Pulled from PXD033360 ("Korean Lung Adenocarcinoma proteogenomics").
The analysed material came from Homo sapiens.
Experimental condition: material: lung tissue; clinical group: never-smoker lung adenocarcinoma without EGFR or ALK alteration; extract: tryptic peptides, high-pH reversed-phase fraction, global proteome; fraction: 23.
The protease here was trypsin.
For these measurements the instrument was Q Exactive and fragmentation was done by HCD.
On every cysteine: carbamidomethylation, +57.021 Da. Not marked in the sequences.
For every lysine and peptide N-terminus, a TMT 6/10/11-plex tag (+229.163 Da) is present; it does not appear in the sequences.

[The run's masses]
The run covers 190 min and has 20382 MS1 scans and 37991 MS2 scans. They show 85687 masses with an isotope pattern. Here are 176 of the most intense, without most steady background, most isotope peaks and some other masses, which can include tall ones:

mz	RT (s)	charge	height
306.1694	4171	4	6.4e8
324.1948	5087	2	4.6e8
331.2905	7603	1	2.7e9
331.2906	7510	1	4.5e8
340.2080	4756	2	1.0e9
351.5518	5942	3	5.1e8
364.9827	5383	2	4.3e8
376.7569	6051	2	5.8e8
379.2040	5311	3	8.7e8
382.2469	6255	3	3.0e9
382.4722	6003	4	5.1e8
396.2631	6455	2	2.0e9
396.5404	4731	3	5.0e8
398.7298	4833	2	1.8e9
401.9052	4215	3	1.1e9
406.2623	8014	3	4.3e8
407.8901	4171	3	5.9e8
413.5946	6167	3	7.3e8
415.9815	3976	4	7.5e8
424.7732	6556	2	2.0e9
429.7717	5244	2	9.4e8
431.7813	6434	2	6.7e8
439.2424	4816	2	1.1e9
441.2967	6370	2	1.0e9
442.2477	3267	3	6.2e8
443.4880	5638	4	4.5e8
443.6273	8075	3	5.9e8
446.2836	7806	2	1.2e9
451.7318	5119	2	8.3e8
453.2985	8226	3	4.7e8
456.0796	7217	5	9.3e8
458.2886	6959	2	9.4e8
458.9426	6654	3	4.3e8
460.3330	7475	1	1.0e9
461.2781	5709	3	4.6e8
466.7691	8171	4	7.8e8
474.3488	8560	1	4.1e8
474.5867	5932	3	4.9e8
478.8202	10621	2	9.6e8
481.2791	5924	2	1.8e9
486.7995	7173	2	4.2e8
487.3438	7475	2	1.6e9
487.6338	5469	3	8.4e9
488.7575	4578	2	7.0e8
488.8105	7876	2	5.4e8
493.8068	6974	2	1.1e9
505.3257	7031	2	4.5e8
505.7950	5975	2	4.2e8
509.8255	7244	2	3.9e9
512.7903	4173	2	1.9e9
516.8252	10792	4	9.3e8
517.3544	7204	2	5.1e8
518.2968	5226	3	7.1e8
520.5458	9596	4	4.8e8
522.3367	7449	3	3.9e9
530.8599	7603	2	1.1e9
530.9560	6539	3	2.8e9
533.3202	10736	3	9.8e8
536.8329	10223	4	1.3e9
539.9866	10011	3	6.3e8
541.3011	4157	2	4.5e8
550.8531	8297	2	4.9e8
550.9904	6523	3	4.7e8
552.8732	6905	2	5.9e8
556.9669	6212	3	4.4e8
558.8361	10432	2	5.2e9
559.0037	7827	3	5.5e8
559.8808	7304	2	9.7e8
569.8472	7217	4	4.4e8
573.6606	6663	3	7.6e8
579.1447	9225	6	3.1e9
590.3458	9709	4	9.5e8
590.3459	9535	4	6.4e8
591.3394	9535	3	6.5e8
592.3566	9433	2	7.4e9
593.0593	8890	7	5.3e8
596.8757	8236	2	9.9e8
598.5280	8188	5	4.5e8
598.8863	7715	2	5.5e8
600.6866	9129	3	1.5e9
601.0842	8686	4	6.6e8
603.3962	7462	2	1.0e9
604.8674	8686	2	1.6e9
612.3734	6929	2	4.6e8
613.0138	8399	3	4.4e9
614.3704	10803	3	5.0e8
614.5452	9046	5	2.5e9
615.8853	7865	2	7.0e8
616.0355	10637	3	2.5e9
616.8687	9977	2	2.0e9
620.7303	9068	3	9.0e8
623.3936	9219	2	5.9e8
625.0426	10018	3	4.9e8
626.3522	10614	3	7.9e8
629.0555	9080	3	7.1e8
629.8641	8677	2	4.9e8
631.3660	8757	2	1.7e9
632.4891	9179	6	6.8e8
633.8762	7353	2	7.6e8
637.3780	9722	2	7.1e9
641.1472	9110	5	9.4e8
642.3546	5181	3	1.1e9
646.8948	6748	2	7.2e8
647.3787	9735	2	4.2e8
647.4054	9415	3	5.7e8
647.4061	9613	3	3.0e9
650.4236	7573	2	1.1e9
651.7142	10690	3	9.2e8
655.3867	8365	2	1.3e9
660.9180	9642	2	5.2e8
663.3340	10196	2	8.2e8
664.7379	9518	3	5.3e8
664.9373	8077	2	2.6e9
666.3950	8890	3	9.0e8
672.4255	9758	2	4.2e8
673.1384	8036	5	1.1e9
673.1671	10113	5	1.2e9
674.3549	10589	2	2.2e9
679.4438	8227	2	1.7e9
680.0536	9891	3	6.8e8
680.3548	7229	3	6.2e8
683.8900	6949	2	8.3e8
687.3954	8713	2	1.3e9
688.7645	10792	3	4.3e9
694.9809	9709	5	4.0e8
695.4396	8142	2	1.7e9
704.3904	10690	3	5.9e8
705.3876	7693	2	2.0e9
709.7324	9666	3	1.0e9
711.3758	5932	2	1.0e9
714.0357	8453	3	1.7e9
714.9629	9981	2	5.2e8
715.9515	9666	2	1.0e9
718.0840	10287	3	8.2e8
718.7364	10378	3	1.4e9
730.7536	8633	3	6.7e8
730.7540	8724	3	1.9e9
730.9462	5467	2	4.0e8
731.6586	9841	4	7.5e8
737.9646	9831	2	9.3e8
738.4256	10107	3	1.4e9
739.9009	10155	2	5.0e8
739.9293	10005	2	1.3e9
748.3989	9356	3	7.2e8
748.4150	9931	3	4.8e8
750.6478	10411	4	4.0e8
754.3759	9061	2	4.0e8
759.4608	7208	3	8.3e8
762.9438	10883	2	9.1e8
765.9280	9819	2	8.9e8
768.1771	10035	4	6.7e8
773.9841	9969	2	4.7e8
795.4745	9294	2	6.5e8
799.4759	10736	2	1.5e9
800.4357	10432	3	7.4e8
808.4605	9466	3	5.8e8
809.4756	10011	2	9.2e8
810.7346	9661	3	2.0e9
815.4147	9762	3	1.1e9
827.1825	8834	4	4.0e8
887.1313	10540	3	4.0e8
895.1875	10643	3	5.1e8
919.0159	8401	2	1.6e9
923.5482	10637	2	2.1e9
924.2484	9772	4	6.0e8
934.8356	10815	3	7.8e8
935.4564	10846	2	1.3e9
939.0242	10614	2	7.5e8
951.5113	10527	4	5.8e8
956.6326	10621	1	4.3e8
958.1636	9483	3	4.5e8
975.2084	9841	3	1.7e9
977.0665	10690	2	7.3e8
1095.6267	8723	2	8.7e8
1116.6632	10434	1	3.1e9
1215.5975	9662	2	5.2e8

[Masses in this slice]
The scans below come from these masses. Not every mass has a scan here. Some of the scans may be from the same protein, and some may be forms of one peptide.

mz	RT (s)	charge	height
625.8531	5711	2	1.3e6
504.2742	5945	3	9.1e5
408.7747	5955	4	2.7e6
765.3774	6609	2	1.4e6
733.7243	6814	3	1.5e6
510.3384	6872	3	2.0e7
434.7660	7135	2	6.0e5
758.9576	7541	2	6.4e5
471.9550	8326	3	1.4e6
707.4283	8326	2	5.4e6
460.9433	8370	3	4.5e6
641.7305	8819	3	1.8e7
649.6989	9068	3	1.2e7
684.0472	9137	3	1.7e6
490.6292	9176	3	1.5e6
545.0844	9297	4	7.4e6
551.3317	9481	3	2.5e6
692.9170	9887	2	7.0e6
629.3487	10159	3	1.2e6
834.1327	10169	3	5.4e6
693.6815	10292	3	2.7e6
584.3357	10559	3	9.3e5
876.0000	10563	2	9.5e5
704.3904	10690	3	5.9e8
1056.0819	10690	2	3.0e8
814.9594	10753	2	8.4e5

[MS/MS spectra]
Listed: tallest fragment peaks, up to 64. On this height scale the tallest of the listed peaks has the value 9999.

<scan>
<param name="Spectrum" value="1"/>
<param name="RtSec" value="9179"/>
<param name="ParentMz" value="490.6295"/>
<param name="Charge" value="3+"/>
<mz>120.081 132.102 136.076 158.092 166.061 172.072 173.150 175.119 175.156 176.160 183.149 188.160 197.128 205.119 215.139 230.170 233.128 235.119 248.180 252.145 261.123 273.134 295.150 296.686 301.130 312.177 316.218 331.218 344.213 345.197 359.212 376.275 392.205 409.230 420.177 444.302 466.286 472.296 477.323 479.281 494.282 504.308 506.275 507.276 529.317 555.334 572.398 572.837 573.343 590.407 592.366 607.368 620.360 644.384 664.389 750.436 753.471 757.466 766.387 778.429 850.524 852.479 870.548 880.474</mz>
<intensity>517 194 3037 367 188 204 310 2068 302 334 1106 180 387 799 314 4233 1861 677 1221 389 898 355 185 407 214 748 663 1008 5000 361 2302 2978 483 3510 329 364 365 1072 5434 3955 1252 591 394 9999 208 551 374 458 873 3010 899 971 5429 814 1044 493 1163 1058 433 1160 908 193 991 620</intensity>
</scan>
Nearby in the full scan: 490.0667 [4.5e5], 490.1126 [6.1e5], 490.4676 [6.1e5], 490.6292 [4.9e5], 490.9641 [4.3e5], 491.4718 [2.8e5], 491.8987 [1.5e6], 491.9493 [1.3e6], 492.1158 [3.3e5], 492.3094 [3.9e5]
Putative IDs:
1. NYIPYLTK [99%]
Labelled peaks: 376.28: y1 +K, 477.32: y2 +T, 590.41: y3 +L, 753.47: y4 +Y, 850.52: y5 +P, 344.21: b1 +N, 507.28: b2 +Y, 620.36: b3 +I, 880.47: b5 +PY, 572.40: y3-H2O, 316.22: a1, 479.28: a2, 592.37: a3, 852.48: a5, 197.13: LT-H2O internal, 215.14: LT internal, 233.13: PY-CO internal, 261.12: PY internal, 136.08: immonium Y, 230.17: intact tag

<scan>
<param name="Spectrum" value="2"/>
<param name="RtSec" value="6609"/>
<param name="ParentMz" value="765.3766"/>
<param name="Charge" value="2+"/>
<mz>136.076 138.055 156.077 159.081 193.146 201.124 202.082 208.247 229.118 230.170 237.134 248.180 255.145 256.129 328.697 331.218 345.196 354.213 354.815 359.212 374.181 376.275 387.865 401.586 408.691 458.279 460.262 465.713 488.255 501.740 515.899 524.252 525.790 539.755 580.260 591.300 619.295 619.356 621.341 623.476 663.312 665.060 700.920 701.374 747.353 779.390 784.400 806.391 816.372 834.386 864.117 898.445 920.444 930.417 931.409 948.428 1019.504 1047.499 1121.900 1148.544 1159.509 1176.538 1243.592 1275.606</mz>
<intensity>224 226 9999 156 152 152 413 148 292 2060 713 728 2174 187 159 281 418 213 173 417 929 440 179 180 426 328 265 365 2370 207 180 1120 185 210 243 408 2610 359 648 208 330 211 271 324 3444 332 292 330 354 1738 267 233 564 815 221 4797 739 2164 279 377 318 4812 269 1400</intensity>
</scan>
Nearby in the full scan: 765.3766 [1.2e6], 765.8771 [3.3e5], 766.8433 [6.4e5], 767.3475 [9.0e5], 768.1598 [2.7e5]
Putative IDs:
1. EEMQSNVEVVH [99%]
Labelled peaks: 156.08: y1 +H, 255.15: y2 +V, 354.21: y3 +V, 359.21: b1 +E, 488.26: b2 +E, 619.30: b3 +M, 747.35: b4 +Q, 834.39: b5 +S, 948.43: b6 +N, 1047.50: b7 +V, 1176.54: b8 +E, 1275.61: b9 +V, 237.13: y2-H2O, 816.37: b5-H2O, 930.42: b6-H2O, 931.41: b6-NH3, 1159.51: b8-NH3, 331.22: a1, 460.26: a2, 591.30: a3, 806.39: a5, 1019.50: a7, 1148.54: a8, 201.12: VE-CO internal, 202.08: SN internal, 229.12: VE internal, 230.17: intact tag

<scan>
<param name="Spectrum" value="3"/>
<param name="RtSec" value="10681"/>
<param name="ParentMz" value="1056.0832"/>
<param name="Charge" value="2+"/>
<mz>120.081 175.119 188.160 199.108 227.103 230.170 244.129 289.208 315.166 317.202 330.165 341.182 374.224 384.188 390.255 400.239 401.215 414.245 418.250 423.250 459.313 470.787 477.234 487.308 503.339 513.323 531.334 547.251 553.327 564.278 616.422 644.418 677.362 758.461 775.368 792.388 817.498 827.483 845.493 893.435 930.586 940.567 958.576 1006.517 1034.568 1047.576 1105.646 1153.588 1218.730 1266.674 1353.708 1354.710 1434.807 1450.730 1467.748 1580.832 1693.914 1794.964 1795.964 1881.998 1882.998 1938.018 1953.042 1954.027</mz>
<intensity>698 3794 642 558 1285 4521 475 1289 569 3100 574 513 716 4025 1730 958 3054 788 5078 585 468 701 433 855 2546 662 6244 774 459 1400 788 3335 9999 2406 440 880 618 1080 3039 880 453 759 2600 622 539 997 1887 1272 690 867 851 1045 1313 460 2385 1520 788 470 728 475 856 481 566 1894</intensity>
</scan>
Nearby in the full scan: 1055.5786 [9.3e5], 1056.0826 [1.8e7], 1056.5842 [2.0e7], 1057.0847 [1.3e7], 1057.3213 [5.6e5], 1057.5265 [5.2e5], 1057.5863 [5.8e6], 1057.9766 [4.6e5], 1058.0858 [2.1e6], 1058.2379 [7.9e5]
Putative IDs:
1. STLINSLFLTDLYPER [99%]
Labelled peaks: 175.12: y1 +R, 401.22: y3 +PE, 564.28: y4 +Y, 677.36: y5 +L, 792.39: y6 +D, 893.44: y7 +T, 1006.52: y8 +L, 1153.59: y9 +F, 1266.67: y10 +L, 1353.71: y11 +S, 1467.75: y12 +N, 1580.83: y13 +I, 1693.91: y14 +L, 1794.96: y15 +T, 317.20: b1 +S, 418.25: b2 +T, 531.33: b3 +L, 644.42: b4 +I, 758.46: b5 +N, 845.49: b6 +S, 958.58: b7 +L, 1105.65: b8 +F, 1218.73: b9 +L, 1434.81: b11 +TD, 384.19: y3-NH3, 547.25: y4-NH3, 775.37: y6-NH3, 1450.73: y12-NH3, 400.24: b2-H2O, 513.32: b3-H2O, 827.48: b6-H2O, 940.57: b7-H2O, 289.21: a1, 390.26: a2, 503.34: a3, 616.42: a4, 817.50: a6, 930.59: a7, 1047.58: prec-NH3++, 199.11: PE-CO internal, 227.10: PE internal, 315.17: INS internal, 330.17: LTD internal, 477.23: FLTD internal, 120.08: immonium F, 230.17: intact tag, 1354.71: y11 M+1, 1795.96: y15 M+1

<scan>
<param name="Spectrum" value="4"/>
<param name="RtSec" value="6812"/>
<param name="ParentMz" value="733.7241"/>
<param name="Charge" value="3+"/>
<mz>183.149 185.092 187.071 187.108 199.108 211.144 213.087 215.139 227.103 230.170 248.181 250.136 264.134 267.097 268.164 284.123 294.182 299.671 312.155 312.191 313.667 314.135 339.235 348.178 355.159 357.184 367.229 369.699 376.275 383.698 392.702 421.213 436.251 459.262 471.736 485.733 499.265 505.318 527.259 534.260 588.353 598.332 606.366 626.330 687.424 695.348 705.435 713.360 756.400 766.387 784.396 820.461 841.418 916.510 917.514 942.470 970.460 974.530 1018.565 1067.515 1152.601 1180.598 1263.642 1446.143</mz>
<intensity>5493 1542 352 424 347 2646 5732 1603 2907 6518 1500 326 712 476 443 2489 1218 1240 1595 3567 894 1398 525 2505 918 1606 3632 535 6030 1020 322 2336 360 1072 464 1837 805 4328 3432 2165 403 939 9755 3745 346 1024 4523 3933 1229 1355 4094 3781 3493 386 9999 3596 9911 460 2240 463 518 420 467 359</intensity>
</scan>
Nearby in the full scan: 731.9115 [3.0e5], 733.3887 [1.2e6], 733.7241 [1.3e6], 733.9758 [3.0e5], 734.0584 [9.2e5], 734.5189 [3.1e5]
Putative IDs:
1. HCVSAGEPITPDVTEK with an M+1 precursor [99%]
Labelled peaks: 376.28: y1 +K, 505.32: y2 +E, 606.37: y3 +T, 705.44: y4 +V, 820.46: y5 +D, 917.51: y6 +P, 459.26: y6++, 1018.57: y7 +T, 367.23: b1 +H, 527.26: b2 +C, 264.13: b2++, 626.33: b3 +V, 313.67: b3++, 713.36: b4 +S, 357.18: b4++, 784.40: b5 +A, 392.70: b5++, 841.42: b6 +G, 421.21: b6++, 970.46: b7 +E, 485.73: b7++, 1067.52: b8 +P, 534.26: b8++, 1180.60: b9 +I, 588.35: y3-H2O, 687.42: y4-H2O, 695.35: b4-H2O, 348.18: b4-H2O++, 766.39: b5-H2O, 383.70: b5-H2O++, 1263.64: b10-H2O, 339.24: a1, 499.27: a2, 598.33: a3, 756.40: a5, 942.47: a7, 1152.60: a9, 183.15: PI-CO internal, 185.09: PD-CO internal, 187.07: GE internal, 187.11: VS internal, 199.11: TP internal, 211.14: PI internal, 213.09: PD internal, 215.14: IT internal, 227.10: EP internal, 284.12: GEP internal, 294.18: PIT-H2O internal, 312.16: PDV internal, 312.19: PIT internal, 314.14: TPD internal, 355.16: AGEP internal, 230.17: intact tag

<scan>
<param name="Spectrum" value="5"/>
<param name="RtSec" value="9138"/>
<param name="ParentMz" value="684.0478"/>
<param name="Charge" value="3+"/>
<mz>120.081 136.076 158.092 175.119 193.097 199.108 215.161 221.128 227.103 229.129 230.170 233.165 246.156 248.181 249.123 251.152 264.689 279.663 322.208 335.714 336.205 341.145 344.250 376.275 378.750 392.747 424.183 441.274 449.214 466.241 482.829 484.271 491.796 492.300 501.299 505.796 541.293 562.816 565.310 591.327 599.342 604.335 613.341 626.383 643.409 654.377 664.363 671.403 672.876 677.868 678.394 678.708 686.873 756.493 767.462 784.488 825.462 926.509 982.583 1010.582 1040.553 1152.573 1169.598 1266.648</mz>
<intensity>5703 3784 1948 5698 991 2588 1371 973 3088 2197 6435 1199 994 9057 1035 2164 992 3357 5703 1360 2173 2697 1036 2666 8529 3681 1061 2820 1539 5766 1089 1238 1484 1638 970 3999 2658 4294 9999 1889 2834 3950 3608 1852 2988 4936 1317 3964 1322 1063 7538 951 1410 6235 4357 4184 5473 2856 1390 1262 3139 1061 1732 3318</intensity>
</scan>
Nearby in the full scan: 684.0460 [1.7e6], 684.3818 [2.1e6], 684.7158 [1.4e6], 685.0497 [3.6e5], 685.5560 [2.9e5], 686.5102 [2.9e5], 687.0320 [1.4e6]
Putative IDs:
1. RDGLLPENTFIVGYAR [99%]
Labelled peaks: 175.12: y1 +R, 246.16: y2 +A, 466.24: y4 +GY, 565.31: y5 +V, 678.39: y6 +I, 825.46: y7 +F, 926.51: y8 +T, 1040.55: y9 +N, 1169.60: y10 +E, 1266.65: y11 +P, 501.30: b2 +RD, 251.15: b2++, 279.66: b3++ +G, 671.40: b4 +L, 336.21: b4++, 784.49: b5 +L, 392.75: b5++, 441.27: b6++ +P, 1010.58: b7 +E, 505.80: b7++, 562.82: b8++ +N, 613.34: b9++ +T, 686.87: b10++ +F, 158.09: y1-NH3, 229.13: y2-NH3, 449.21: y4-NH3, 1152.57: y10-NH3, 484.27: b2-NH3, 541.29: b3-NH3, 654.38: b4-NH3, 767.46: b5-NH3, 604.34: b9-H2O++, 677.87: b10-H2O++, 643.41: a4, 756.49: a5, 982.58: a7, 199.11: PE-CO internal, 221.13: TF-CO internal, 227.10: PE internal, 249.12: TF internal, 341.15: PEN internal, 120.08: immonium F, 136.08: immonium Y, 230.17: intact tag

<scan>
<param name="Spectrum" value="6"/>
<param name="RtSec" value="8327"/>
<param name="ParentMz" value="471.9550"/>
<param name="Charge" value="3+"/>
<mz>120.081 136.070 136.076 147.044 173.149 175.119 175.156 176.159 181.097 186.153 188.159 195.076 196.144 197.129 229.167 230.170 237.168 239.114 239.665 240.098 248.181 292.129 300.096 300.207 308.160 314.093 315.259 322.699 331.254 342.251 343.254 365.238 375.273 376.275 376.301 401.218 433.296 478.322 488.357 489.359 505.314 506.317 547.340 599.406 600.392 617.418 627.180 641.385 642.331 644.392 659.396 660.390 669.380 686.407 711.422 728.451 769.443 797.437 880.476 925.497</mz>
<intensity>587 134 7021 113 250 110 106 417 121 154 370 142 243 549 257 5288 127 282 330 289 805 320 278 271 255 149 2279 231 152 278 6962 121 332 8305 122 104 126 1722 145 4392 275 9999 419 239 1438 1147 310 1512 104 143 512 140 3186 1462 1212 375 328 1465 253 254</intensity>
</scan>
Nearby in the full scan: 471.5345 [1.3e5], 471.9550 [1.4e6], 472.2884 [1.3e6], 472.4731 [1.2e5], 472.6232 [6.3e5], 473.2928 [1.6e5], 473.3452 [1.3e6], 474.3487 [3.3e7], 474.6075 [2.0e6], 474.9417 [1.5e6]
Putative IDs:
1. LYYQQLK [98%]
Labelled peaks: 376.28: y1 +K, 489.36: y2 +L, 617.42: y3 +Q, 343.25: b1 +L, 506.32: b2 +Y, 669.38: b3 +Y, 797.44: b4 +Q, 925.50: b5 +Q, 599.41: y3-H2O, 600.39: y3-NH3, 728.45: y4-NH3, 315.26: a1, 478.32: a2, 641.39: a3, 769.44: a4, 292.13: YQ internal, 136.08: immonium Y, 230.17: intact tag

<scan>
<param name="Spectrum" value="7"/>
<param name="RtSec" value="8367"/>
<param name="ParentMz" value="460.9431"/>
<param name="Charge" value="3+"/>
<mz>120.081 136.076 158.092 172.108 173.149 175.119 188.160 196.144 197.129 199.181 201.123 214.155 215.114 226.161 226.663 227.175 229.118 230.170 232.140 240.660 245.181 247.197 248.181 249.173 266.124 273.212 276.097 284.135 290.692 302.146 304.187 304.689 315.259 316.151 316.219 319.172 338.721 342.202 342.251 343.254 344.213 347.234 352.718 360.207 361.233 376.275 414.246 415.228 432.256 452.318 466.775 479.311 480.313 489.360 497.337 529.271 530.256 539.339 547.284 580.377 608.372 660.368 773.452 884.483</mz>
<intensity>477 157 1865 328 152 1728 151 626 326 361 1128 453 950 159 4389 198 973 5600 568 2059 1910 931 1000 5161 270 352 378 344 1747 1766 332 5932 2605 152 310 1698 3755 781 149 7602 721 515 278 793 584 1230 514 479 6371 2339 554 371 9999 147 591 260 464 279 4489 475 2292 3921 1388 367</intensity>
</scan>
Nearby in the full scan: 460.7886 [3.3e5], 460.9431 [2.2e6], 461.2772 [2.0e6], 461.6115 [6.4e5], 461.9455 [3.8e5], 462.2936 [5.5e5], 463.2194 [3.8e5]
Putative IDs:
1. LHQLLDLSGR [99%]
Labelled peaks: 175.12: y1 +R, 232.14: y2 +G, 319.17: y3 +S, 432.26: y4 +L, 547.28: y5 +D, 660.37: y6 +L, 773.45: y7 +L, 343.25: b1 +L, 480.31: b2 +H, 240.66: b2++, 608.37: b3 +Q, 304.69: b3++, 361.23: b4++ +L, 158.09: y1-NH3, 215.11: y2-NH3, 302.15: y3-NH3, 414.25: y4-H2O, 415.23: y4-NH3, 529.27: y5-H2O, 530.26: y5-NH3, 884.48: y8-NH3, 352.72: b4-NH3++, 466.78: b6-NH3++, 315.26: a1, 452.32: a2, 580.38: a3, 199.18: LL-CO internal, 201.12: LS internal, 227.18: LL internal, 229.12: LD internal, 266.12: HQ internal, 316.15: DLS internal, 342.20: LLD internal, 230.17: intact tag

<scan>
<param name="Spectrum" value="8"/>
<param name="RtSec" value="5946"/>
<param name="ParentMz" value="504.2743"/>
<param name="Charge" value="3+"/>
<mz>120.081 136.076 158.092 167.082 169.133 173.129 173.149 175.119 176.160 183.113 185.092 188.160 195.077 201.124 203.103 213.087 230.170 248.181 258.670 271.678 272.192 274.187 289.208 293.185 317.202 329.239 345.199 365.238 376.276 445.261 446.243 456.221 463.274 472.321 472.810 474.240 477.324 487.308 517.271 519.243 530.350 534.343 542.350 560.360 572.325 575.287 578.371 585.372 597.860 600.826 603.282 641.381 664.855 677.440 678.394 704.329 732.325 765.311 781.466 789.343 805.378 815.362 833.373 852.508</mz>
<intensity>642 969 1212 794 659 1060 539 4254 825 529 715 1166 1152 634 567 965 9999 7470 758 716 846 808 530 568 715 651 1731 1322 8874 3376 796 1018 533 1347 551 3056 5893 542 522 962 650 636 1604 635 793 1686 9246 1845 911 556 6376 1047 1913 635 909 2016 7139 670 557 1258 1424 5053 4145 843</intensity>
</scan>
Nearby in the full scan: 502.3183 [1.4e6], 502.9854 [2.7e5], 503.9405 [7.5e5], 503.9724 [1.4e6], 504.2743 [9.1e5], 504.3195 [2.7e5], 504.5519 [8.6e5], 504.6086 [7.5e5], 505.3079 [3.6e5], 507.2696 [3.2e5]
Putative IDs:
1. DEEETVTTK with an M+1 precursor [99%]
Labelled peaks: 376.28: y1 +K, 477.32: y2 +T, 578.37: y3 +T, 677.44: y4 +V, 345.20: b1 +D, 474.24: b2 +E, 603.28: b3 +E, 732.33: b4 +E, 833.37: b5 +T, 560.36: y3-H2O, 445.26: y6-H2O++, 815.36: b5-H2O, 317.20: a1, 446.24: a2, 575.29: a3, 704.33: a4, 805.38: a5, 173.13: TV-CO internal, 183.11: TV-H2O internal, 185.09: TT-H2O internal, 201.12: TV internal, 203.10: TT internal, 230.17: intact tag

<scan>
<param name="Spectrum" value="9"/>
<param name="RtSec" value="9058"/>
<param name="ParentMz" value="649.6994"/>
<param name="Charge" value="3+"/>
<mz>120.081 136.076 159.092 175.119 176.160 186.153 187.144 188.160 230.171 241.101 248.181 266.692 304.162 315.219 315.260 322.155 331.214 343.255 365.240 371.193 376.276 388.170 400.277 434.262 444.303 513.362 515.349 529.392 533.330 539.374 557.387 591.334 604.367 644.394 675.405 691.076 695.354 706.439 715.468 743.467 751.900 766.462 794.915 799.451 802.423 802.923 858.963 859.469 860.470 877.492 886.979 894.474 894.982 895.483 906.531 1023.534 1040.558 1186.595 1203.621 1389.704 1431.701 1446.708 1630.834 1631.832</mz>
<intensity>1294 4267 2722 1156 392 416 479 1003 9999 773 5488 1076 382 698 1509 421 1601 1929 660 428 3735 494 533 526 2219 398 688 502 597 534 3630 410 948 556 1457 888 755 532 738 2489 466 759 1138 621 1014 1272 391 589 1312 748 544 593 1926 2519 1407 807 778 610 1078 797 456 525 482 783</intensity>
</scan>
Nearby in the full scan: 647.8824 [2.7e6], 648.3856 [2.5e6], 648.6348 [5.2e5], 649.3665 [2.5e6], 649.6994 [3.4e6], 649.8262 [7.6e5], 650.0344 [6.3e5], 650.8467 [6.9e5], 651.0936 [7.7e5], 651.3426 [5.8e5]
Putative IDs:
1. LTLWYYSEERK with an M+1 precursor [99%]
Labelled peaks: 376.28: y1 +K, 266.69: y2++ +R, 331.21: y3++ +E, 877.49: y5 +SE, 1040.56: y6 +Y, 1203.62: y7 +Y, 1389.70: y8 +W, 695.35: y8++, 751.90: y9++ +L, 802.42: y10++ +T, 343.26: b1 +L, 444.30: b2 +T, 557.39: b3 +L, 743.47: b4 +W, 906.53: b5 +Y, 515.35: y2-NH3, 644.39: y3-NH3, 860.47: y5-NH3, 1023.53: y6-NH3, 1186.60: y7-NH3, 539.37: b3-H2O, 315.26: a1, 529.39: a3, 715.47: a4, 136.08: immonium Y, 159.09: immonium W, 230.17: intact tag, 802.92: y10++ M+1

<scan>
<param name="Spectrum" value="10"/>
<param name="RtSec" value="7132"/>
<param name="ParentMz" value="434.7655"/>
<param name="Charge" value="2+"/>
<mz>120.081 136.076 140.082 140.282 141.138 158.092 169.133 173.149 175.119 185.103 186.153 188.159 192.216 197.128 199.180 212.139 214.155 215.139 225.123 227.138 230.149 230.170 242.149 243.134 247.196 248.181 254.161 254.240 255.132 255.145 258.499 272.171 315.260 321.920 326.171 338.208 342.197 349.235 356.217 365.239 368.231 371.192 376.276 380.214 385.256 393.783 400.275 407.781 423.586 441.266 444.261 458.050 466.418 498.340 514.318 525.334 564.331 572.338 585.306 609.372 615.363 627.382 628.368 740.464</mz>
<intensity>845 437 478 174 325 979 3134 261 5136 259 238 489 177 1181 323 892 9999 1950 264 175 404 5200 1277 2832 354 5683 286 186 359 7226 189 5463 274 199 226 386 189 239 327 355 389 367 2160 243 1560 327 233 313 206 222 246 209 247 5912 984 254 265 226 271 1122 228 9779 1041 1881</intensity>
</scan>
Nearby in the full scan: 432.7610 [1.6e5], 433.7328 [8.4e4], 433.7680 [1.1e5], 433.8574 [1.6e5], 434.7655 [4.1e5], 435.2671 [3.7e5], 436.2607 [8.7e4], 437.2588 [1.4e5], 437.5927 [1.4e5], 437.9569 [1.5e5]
Putative IDs: no peptide assigned

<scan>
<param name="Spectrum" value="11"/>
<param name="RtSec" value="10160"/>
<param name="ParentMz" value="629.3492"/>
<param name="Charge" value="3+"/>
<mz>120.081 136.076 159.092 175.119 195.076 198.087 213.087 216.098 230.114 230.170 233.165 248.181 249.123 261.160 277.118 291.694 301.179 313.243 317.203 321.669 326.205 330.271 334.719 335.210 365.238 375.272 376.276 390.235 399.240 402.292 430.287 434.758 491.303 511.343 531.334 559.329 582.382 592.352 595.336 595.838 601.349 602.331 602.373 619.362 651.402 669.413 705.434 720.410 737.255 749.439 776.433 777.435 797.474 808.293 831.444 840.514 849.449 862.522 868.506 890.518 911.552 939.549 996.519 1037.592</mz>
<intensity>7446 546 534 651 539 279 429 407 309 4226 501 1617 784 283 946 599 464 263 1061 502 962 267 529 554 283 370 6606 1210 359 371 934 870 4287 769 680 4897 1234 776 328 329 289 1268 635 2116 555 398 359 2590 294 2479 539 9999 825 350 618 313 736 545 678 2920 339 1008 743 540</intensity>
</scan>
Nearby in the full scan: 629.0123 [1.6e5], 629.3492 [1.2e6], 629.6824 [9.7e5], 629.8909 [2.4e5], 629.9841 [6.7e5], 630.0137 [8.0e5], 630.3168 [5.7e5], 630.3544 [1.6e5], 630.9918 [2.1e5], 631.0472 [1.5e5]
Putative IDs:
1. SLEAFIFETQDK [99%]
Labelled peaks: 376.28: y1 +K, 491.30: y2 +D, 619.36: y3 +Q, 720.41: y4 +T, 849.45: y5 +E, 996.52: y6 +F, 317.20: b1 +S, 430.29: b2 +L, 559.33: b3 +E, 777.44: b5 +AF, 890.52: b6 +I, 1037.59: b7 +F, 601.35: y3-H2O, 602.33: y3-NH3, 301.18: y3-H2O++, 831.44: y5-H2O, 402.29: a2, 531.33: a3, 749.44: a5, 862.52: a6, 230.11: TQ internal, 233.17: FI-CO internal, 249.12: FE-CO internal, 261.16: FI internal, 277.12: FE internal, 120.08: immonium F, 230.17: intact tag

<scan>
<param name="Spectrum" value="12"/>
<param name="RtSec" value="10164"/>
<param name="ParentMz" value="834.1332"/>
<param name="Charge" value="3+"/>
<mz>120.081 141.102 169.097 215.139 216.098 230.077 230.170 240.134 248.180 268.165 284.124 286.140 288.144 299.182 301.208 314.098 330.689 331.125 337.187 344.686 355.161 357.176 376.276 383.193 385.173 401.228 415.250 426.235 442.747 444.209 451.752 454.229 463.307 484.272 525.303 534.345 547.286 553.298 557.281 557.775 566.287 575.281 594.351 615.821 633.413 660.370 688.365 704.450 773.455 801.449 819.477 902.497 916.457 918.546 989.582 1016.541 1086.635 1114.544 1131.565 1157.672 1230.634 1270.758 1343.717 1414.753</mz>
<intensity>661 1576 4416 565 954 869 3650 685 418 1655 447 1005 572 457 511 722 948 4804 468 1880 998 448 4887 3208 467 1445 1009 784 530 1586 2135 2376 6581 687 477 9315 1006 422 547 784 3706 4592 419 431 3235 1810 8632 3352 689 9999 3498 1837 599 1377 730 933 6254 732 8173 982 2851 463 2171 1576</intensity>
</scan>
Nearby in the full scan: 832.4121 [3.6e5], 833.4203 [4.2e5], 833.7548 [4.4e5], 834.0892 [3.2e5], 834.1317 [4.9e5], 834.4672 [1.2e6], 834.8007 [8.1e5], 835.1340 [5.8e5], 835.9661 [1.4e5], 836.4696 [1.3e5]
Putative IDs:
1. ANCIITNDVLAPAVDAVASK [99%]
Labelled peaks: 376.28: y1 +K, 463.31: y2 +S, 534.35: y3 +A, 633.41: y4 +V, 704.45: y5 +A, 819.48: y6 +D, 918.55: y7 +V, 989.58: y8 +A, 1086.64: y9 +P, 1157.67: y10 +A, 1270.76: y11 +L, 301.21: b1 +A, 415.25: b2 +N, 575.28: b3 +C, 688.37: b4 +I, 801.45: b5 +I, 902.50: b6 +T, 1016.54: b7 +N, 1131.57: b8 +D, 1230.63: b9 +V, 1343.72: b10 +L, 1414.75: b11 +A, 1114.54: b8-NH3, 547.29: a3, 660.37: a4, 773.46: a5, 141.10: AP-CO internal, 169.10: AP internal, 215.14: IT internal, 216.10: TN internal, 230.08: ND internal, 240.13: APA internal, 268.17: PAV internal, 286.14: AVD internal, 331.13: TND internal, 357.18: AVDA internal, 383.19: PAVD internal, 444.21: ITND internal, 454.23: PAVDA internal, 553.30: PAVDAV internal, 230.17: intact tag

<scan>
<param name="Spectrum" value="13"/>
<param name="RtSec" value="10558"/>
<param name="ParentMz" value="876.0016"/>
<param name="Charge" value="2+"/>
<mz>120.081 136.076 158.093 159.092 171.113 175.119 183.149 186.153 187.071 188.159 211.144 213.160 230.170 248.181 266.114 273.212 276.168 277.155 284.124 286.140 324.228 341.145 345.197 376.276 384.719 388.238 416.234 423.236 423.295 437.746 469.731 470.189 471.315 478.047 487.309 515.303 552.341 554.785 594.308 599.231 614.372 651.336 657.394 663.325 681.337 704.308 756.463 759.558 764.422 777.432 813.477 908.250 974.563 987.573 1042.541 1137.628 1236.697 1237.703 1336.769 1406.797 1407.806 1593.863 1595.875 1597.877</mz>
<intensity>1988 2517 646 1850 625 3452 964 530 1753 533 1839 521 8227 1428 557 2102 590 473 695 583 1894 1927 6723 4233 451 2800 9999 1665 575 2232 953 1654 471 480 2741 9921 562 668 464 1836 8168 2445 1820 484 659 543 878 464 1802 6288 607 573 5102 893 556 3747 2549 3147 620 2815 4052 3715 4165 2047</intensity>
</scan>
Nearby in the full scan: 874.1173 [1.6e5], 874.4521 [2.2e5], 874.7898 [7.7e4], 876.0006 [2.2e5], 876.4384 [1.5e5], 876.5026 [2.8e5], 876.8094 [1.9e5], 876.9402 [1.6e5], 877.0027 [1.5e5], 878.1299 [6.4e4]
Putative IDs:
1. DAVVYPILVEFTR [99%]
Labelled peaks: 175.12: y1 +R, 276.17: y2 +T, 423.24: y3 +F, 651.34: y5 +VE, 764.42: y6 +L, 974.56: y8 +PI, 1137.63: y9 +Y, 1236.70: y10 +V, 1406.80: y12 +AV, 345.20: b1 +D, 416.23: b2 +A, 515.30: b3 +V, 614.37: b4 +V, 777.43: b5 +Y, 987.57: b7 +PI, 158.09: y1-NH3, 388.24: a2, 487.31: a3, 171.11: AV internal, 183.15: PI-CO internal, 211.14: PI internal, 213.16: LV internal, 324.23: PIL internal, 423.30: PILV internal, 552.34: PILVE internal, 120.08: immonium F, 136.08: immonium Y, 230.17: intact tag, 1237.70: y10 M+1, 1407.81: y12 M+1

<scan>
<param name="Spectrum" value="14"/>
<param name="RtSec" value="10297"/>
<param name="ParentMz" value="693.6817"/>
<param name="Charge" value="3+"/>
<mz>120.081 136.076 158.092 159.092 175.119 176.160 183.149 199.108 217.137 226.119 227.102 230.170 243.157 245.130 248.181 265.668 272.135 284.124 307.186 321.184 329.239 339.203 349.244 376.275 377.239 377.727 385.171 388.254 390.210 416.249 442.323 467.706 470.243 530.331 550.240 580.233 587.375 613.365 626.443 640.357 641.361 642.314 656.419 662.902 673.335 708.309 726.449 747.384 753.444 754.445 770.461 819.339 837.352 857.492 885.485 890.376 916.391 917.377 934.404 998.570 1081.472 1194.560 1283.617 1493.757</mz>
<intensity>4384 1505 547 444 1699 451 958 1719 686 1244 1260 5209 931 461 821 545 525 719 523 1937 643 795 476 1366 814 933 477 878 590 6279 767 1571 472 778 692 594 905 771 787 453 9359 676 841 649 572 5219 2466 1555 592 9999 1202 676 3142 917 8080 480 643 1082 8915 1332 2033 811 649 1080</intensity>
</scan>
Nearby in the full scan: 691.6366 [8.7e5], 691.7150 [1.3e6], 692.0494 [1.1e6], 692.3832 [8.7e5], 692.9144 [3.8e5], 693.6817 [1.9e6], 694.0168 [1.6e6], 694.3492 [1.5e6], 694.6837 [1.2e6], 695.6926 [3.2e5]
Putative IDs:
1. WPQIMIFPEGTCTNR [99%]
Labelled peaks: 175.12: y1 +R, 390.21: y3 +TN, 550.24: y4 +C, 708.31: y6 +GT, 837.35: y7 +E, 934.40: y8 +P, 467.71: y8++, 1081.47: y9 +F, 1194.56: y10 +I, 416.25: b1 +W, 641.36: b3 +PQ, 754.45: b4 +I, 885.49: b5 +M, 998.57: b6 +I, 158.09: y1-NH3, 272.14: y2-NH3, 819.34: y7-H2O, 916.39: y8-H2O, 917.38: y8-NH3, 388.25: a1, 613.37: a3, 726.45: a4, 857.49: a5, 199.11: PE-CO internal, 217.14: IM-CO internal, 226.12: PQ internal, 227.10: PE internal, 245.13: IM internal, 284.12: PEG internal, 339.20: PQI internal, 385.17: PEGT internal, 470.24: PQIM internal, 120.08: immonium F, 159.09: immonium W, 230.17: intact tag

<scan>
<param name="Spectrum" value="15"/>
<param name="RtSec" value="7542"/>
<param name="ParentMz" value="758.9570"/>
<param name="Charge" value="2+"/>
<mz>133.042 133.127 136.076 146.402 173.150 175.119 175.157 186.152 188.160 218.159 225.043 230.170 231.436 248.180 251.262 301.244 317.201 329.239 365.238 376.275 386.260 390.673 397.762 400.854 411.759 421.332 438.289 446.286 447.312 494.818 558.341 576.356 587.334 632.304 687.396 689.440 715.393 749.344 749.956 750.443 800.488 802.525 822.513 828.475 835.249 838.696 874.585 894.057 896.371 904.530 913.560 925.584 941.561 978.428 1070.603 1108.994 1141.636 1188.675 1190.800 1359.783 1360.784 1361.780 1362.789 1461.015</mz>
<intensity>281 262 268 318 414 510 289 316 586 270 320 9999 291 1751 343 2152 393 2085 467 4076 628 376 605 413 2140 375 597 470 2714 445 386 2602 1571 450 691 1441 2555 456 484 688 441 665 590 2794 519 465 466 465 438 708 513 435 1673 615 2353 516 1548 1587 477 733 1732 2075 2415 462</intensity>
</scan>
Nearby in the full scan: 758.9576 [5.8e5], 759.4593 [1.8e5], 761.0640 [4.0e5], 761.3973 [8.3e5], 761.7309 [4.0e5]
Putative IDs:
1. VGSNQLIEAK [99%]
Labelled peaks: 376.28: y1 +K, 447.31: y2 +A, 576.36: y3 +E, 689.44: y4 +I, 802.53: y5 +L, 1188.68: y9, 329.24: b1 +V, 386.26: b2 +G, 587.33: b4 +SN, 715.39: b5 +Q, 828.48: b6 +L, 941.56: b7 +I, 1070.60: b8 +E, 1141.64: b9 +A, 558.34: y3-H2O, 913.56: y6-NH3, 301.24: a1, 687.40: a5, 800.49: a6, 749.96: prec-H2O++, 750.44: prec-NH3++, 230.17: intact tag

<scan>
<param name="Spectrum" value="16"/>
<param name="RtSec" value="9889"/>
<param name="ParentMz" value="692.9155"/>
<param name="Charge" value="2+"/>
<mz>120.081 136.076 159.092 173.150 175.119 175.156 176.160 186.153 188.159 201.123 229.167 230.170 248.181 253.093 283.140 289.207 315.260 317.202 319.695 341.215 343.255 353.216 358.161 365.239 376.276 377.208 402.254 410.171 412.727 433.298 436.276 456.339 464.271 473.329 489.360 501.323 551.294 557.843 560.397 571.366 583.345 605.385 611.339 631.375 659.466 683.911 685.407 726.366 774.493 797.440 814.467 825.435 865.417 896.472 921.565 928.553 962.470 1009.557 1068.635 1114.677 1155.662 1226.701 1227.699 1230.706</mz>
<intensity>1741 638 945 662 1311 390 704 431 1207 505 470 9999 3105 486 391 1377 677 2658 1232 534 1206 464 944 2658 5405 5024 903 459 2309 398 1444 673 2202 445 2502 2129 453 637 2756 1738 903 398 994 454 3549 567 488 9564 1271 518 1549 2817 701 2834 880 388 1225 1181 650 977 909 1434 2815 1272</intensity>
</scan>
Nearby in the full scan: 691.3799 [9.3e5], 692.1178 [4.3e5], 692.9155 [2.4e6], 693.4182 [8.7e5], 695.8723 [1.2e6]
Putative IDs:
1. SFFDVALK [99%]
Labelled peaks: 376.28: y1 +K, 489.36: y2 +L, 560.40: y3 +A, 659.47: y4 +V, 774.49: y5 +D, 921.57: y6 +F, 1068.64: y7 +F, 317.20: b1 +S, 464.27: b2 +F, 611.34: b3 +F, 726.37: b4 +D, 825.44: b5 +V, 896.47: b6 +A, 1009.56: b7 +L, 289.21: a1, 436.28: a2, 583.35: a3, 797.44: a5, 683.91: prec-H2O++, 410.17: FFD internal, 120.08: immonium F, 230.17: intact tag

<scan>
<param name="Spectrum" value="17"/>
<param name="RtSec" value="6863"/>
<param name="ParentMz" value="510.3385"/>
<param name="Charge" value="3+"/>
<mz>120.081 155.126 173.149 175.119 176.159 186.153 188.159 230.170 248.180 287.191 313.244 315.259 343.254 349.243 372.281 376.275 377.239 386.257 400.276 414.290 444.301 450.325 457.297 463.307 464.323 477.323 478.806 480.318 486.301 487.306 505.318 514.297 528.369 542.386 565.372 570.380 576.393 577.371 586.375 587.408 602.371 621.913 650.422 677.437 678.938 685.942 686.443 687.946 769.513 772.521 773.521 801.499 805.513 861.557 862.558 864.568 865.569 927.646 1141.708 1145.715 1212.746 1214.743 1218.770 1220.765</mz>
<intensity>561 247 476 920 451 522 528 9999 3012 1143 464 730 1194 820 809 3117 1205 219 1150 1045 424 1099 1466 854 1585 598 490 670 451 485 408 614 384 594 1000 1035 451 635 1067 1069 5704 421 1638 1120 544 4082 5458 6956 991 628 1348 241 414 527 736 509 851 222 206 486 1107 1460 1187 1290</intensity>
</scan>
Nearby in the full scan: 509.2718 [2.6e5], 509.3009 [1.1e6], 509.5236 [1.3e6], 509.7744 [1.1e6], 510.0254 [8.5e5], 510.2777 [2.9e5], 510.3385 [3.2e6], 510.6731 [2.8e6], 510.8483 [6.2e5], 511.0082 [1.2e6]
Putative IDs:
1. GLGLKPEK [99%]
Labelled peaks: 376.28: y1 +K, 505.32: y2 +E, 602.37: y3 +P, 480.32: y4++ +K, 565.37: y6++ +GL, 621.91: y7++ +L, 287.19: b1 +G, 400.28: b2 +L, 457.30: b3 +G, 570.38: b4 +L, 927.65: b5 +K, 464.32: b5++, 577.37: b7++ +PE, 487.31: y2-H2O, 372.28: a2, 542.39: a4, 528.37: GLK internal, 230.17: intact tag

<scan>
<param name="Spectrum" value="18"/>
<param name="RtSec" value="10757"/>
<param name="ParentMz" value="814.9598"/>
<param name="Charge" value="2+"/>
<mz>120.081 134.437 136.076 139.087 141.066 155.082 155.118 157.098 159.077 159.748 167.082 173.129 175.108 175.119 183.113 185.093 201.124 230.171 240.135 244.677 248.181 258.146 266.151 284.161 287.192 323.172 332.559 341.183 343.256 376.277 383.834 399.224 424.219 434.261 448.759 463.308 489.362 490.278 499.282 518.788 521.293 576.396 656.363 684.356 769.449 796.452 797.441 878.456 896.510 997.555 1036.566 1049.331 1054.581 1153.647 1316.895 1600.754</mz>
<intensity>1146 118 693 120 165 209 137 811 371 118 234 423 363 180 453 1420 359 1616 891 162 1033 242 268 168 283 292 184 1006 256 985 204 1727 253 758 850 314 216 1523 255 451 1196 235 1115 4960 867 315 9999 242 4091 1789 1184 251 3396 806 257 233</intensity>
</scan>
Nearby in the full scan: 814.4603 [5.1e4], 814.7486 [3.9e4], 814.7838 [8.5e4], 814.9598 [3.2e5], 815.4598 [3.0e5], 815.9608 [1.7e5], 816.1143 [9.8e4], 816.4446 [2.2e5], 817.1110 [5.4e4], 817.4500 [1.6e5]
Putative IDs:
1. GFSYLVTGVTTVGV [99%]
Labelled peaks: 175.11: y2 +GV, 287.19: b1 +G, 434.26: b2 +F, 521.29: b3 +S, 684.36: b4 +Y, 797.44: b5 +L, 896.51: b6 +V, 997.56: b7 +T, 1054.58: b8 +G, 1153.65: b9 +V, 157.10: y2-H2O, 1036.57: b8-H2O, 656.36: a4, 769.45: a5, 141.07: TG-H2O internal, 159.08: TG internal, 173.13: VT-CO internal, 183.11: VT-H2O internal, 201.12: VT internal, 240.14: VTG-H2O internal, 258.15: VTG internal, 120.08: immonium F, 136.08: immonium Y, 230.17: intact tag

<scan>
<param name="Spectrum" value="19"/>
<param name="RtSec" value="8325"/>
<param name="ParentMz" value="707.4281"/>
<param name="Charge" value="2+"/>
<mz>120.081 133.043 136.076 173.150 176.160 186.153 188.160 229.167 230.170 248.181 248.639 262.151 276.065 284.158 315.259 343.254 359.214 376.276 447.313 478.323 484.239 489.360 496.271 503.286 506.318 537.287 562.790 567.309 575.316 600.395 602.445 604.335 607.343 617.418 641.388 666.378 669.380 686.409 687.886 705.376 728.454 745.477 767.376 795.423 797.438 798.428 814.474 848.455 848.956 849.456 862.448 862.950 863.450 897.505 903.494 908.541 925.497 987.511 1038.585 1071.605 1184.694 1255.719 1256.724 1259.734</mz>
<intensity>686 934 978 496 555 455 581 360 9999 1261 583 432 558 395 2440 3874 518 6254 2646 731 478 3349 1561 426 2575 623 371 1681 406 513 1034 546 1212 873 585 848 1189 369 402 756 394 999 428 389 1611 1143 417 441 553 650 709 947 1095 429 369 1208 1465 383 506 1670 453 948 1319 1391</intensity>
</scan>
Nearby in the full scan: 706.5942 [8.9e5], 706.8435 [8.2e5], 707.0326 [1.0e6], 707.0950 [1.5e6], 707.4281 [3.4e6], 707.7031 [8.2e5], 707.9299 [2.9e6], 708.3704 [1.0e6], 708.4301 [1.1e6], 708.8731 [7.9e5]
Same neutral mass as scan 6, at another charge and at about the same time. The peaks in common include that scan's b1, b2, b3, b4, b5, y1, y2 and y3.
Putative IDs:
1. LYYQQLK [99%]
Labelled peaks: 376.28: y1 +K, 489.36: y2 +L, 617.42: y3 +Q, 745.48: y4 +Q, 908.54: y5 +Y, 1071.61: y6 +Y, 343.25: b1 +L, 506.32: b2 +Y, 669.38: b3 +Y, 797.44: b4 +Q, 925.50: b5 +Q, 1038.59: b6 +L, 600.40: y3-NH3, 728.45: y4-NH3, 315.26: a1, 478.32: a2, 641.39: a3, 897.51: a5, 136.08: immonium Y, 230.17: intact tag

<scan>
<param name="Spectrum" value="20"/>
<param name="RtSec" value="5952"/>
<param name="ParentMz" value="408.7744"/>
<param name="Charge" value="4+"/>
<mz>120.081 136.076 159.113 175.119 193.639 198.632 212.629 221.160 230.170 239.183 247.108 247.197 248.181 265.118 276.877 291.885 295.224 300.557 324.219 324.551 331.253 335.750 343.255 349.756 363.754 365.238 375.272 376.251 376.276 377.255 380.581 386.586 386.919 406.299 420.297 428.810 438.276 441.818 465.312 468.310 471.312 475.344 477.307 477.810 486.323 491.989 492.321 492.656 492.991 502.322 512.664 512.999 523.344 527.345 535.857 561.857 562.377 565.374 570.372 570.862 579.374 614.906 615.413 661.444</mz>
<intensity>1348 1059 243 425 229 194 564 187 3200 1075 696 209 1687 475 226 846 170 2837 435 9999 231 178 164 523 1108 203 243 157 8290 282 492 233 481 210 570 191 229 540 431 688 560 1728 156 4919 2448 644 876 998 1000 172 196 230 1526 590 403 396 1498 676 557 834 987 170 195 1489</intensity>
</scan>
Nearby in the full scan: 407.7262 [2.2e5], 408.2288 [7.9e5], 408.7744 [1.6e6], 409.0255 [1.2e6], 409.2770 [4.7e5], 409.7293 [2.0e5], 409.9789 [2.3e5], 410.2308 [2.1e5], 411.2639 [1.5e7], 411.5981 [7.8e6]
Putative IDs:
1. RKLDVSVK [98%]
Labelled peaks: 376.28: y1 +K, 475.34: y2 +V, 562.38: y3 +S, 661.44: y4 +V, 193.64: b1++ +R, 428.81: b3++ +KL, 486.32: b4++ +D, 324.55: b4+++, 535.86: b5++ +V, 579.37: b6++ +S, 386.59: b6+++, 614.91: y7-H2O++, 363.75: b2-NH3++, 420.30: b3-NH3++, 477.81: b4-NH3++, 527.35: b5-NH3++, 570.37: b6-H2O++, 570.86: b6-NH3++, 230.17: intact tag, 615.41: y7-H2O++ M+1

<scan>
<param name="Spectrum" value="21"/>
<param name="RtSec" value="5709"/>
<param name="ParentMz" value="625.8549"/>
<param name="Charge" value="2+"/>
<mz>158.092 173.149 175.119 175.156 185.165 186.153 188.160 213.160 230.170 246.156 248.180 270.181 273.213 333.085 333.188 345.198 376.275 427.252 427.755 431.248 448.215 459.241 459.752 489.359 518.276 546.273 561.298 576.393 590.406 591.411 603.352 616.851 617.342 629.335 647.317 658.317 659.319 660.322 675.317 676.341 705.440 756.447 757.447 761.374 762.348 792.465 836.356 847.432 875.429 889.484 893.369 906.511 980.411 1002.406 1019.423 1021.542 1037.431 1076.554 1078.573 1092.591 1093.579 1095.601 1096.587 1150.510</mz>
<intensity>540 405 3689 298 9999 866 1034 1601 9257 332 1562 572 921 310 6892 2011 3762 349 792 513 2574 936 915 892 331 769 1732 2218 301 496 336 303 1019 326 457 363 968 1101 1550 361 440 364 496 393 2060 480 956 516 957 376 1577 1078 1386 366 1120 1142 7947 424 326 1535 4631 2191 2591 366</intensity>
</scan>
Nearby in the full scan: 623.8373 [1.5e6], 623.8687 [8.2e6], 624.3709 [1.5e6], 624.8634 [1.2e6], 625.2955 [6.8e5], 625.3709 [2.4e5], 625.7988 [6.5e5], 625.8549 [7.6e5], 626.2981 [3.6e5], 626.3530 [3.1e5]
Putative IDs:
1. DNSESLK [99%]
Labelled peaks: 376.28: y1 +K, 489.36: y2 +L, 576.39: y3 +S, 705.44: y4 +E, 792.47: y5 +S, 906.51: y6 +N, 345.20: b1 +D, 459.24: b2 +N, 546.27: b3 +S, 675.32: b4 +E, 762.35: b5 +S, 875.43: b6 +L, 889.48: y6-NH3, 431.25: a2, 518.28: a3, 647.32: a4, 847.43: a6, 616.85: prec-H2O++, 617.34: prec-NH3++, 230.17: intact tag

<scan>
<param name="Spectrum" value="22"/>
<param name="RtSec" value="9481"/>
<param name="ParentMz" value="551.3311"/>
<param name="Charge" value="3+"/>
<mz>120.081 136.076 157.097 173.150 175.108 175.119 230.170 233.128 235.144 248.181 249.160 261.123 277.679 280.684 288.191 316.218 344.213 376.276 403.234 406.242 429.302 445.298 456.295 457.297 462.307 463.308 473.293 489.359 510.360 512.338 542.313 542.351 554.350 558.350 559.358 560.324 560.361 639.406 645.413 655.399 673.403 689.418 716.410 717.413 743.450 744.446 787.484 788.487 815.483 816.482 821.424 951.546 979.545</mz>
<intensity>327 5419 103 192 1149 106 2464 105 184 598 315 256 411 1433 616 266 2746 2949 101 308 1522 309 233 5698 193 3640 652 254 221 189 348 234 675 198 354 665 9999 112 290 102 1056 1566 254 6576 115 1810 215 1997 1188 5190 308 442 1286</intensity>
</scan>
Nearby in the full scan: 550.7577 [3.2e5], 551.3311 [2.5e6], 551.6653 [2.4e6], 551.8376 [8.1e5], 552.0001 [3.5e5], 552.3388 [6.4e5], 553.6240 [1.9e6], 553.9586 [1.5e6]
Putative IDs:
1. NLPYVYIPSK [99%]
Labelled peaks: 376.28: y1 +K, 463.31: y2 +S, 560.36: y3 +P, 280.68: y3++, 344.21: b1 +N, 457.30: b2 +L, 554.35: b3 +P, 717.41: b4 +Y, 816.48: b5 +V, 979.55: b6 +Y, 445.30: y2-H2O, 542.35: y3-H2O, 316.22: a1, 429.30: a2, 689.42: a4, 788.49: a5, 951.55: a6, 233.13: PY-CO internal, 261.12: PY internal, 136.08: immonium Y, 230.17: intact tag

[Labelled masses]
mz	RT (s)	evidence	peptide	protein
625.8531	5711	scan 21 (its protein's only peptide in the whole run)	DNSESLK	AZI2 (rests on one peptide)
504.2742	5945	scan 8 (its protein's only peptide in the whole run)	DEEETVTTK with an M+1 precursor	CLINT1 (rests on one peptide)
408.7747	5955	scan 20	RKLDVSVK	ESYT1
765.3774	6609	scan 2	EEMQSNVEVVH	NDRG1
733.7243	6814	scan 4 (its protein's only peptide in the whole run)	HCVSAGEPITPDVTEK with an M+1 precursor	ACSM3 (rests on one peptide)
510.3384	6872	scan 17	GLGLKPEK	LPCAT1
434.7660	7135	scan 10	unassigned	-
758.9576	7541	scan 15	VGSNQLIEAK	SEPTIN2
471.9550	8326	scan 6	LYYQQLK	USP7
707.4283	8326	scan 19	LYYQQLK	USP7
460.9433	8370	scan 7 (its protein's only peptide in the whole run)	LHQLLDLSGR	HSPA12B (rests on one peptide)
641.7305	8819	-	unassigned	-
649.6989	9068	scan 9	LTLWYYSEERK with an M+1 precursor	ESYT1
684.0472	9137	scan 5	RDGLLPENTFIVGYAR	G6PD
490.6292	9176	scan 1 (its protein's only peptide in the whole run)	NYIPYLTK	SAMD9 (rests on one peptide)
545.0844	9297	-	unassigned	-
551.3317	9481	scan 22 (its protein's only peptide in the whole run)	NLPYVYIPSK	NHP2 (rests on one peptide)
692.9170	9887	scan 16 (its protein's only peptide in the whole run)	SFFDVALK	AHR (rests on one peptide)
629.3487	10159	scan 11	SLEAFIFETQDK	HYOU1
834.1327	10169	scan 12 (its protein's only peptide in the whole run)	ANCIITNDVLAPAVDAVASK	ACSM3 (rests on one peptide)
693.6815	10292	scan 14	WPQIMIFPEGTCTNR	LPCAT1
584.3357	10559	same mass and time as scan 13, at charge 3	DAVVYPILVEFTR	HYOU1
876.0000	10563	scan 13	DAVVYPILVEFTR	HYOU1
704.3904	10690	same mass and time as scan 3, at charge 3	STLINSLFLTDLYPER	SEPTIN2
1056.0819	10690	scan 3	STLINSLFLTDLYPER	SEPTIN2
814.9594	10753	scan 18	GFSYLVTGVTTVGV	UQCRFS1P1 (or a close relative)

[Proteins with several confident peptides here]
- Scans 3 and 15: 2 peptides of Septin-2 (SEPTIN2, Q15019). These scans cover residues 51-66 and 240-249 of its 361 residues.
- Scans 4 and 12: 2 peptides of Acyl-coenzyme A synthetase ACSM3, mitochondrial (ACSM3, Q53FZ2). These scans cover residues 168-187 and 348-363 of its 586 residues.
- Scans 9 and 20: 2 peptides of Extended synaptotagmin-1 (ESYT1, Q9BSJ8). These scans cover residues 977-987 and 1053-1060 of its 1104 residues.
- Scans 11 and 13: 2 peptides of Hypoxia up-regulated protein 1 (HYOU1, Q9Y4L1). These scans cover residues 439-451 and 742-753 of its 999 residues.
- Scans 14 and 17: 2 peptides of Lysophosphatidylcholine acyltransferase 1 (LPCAT1, Q8NF37). These scans cover residues 200-214 and 340-347 of its 534 residues.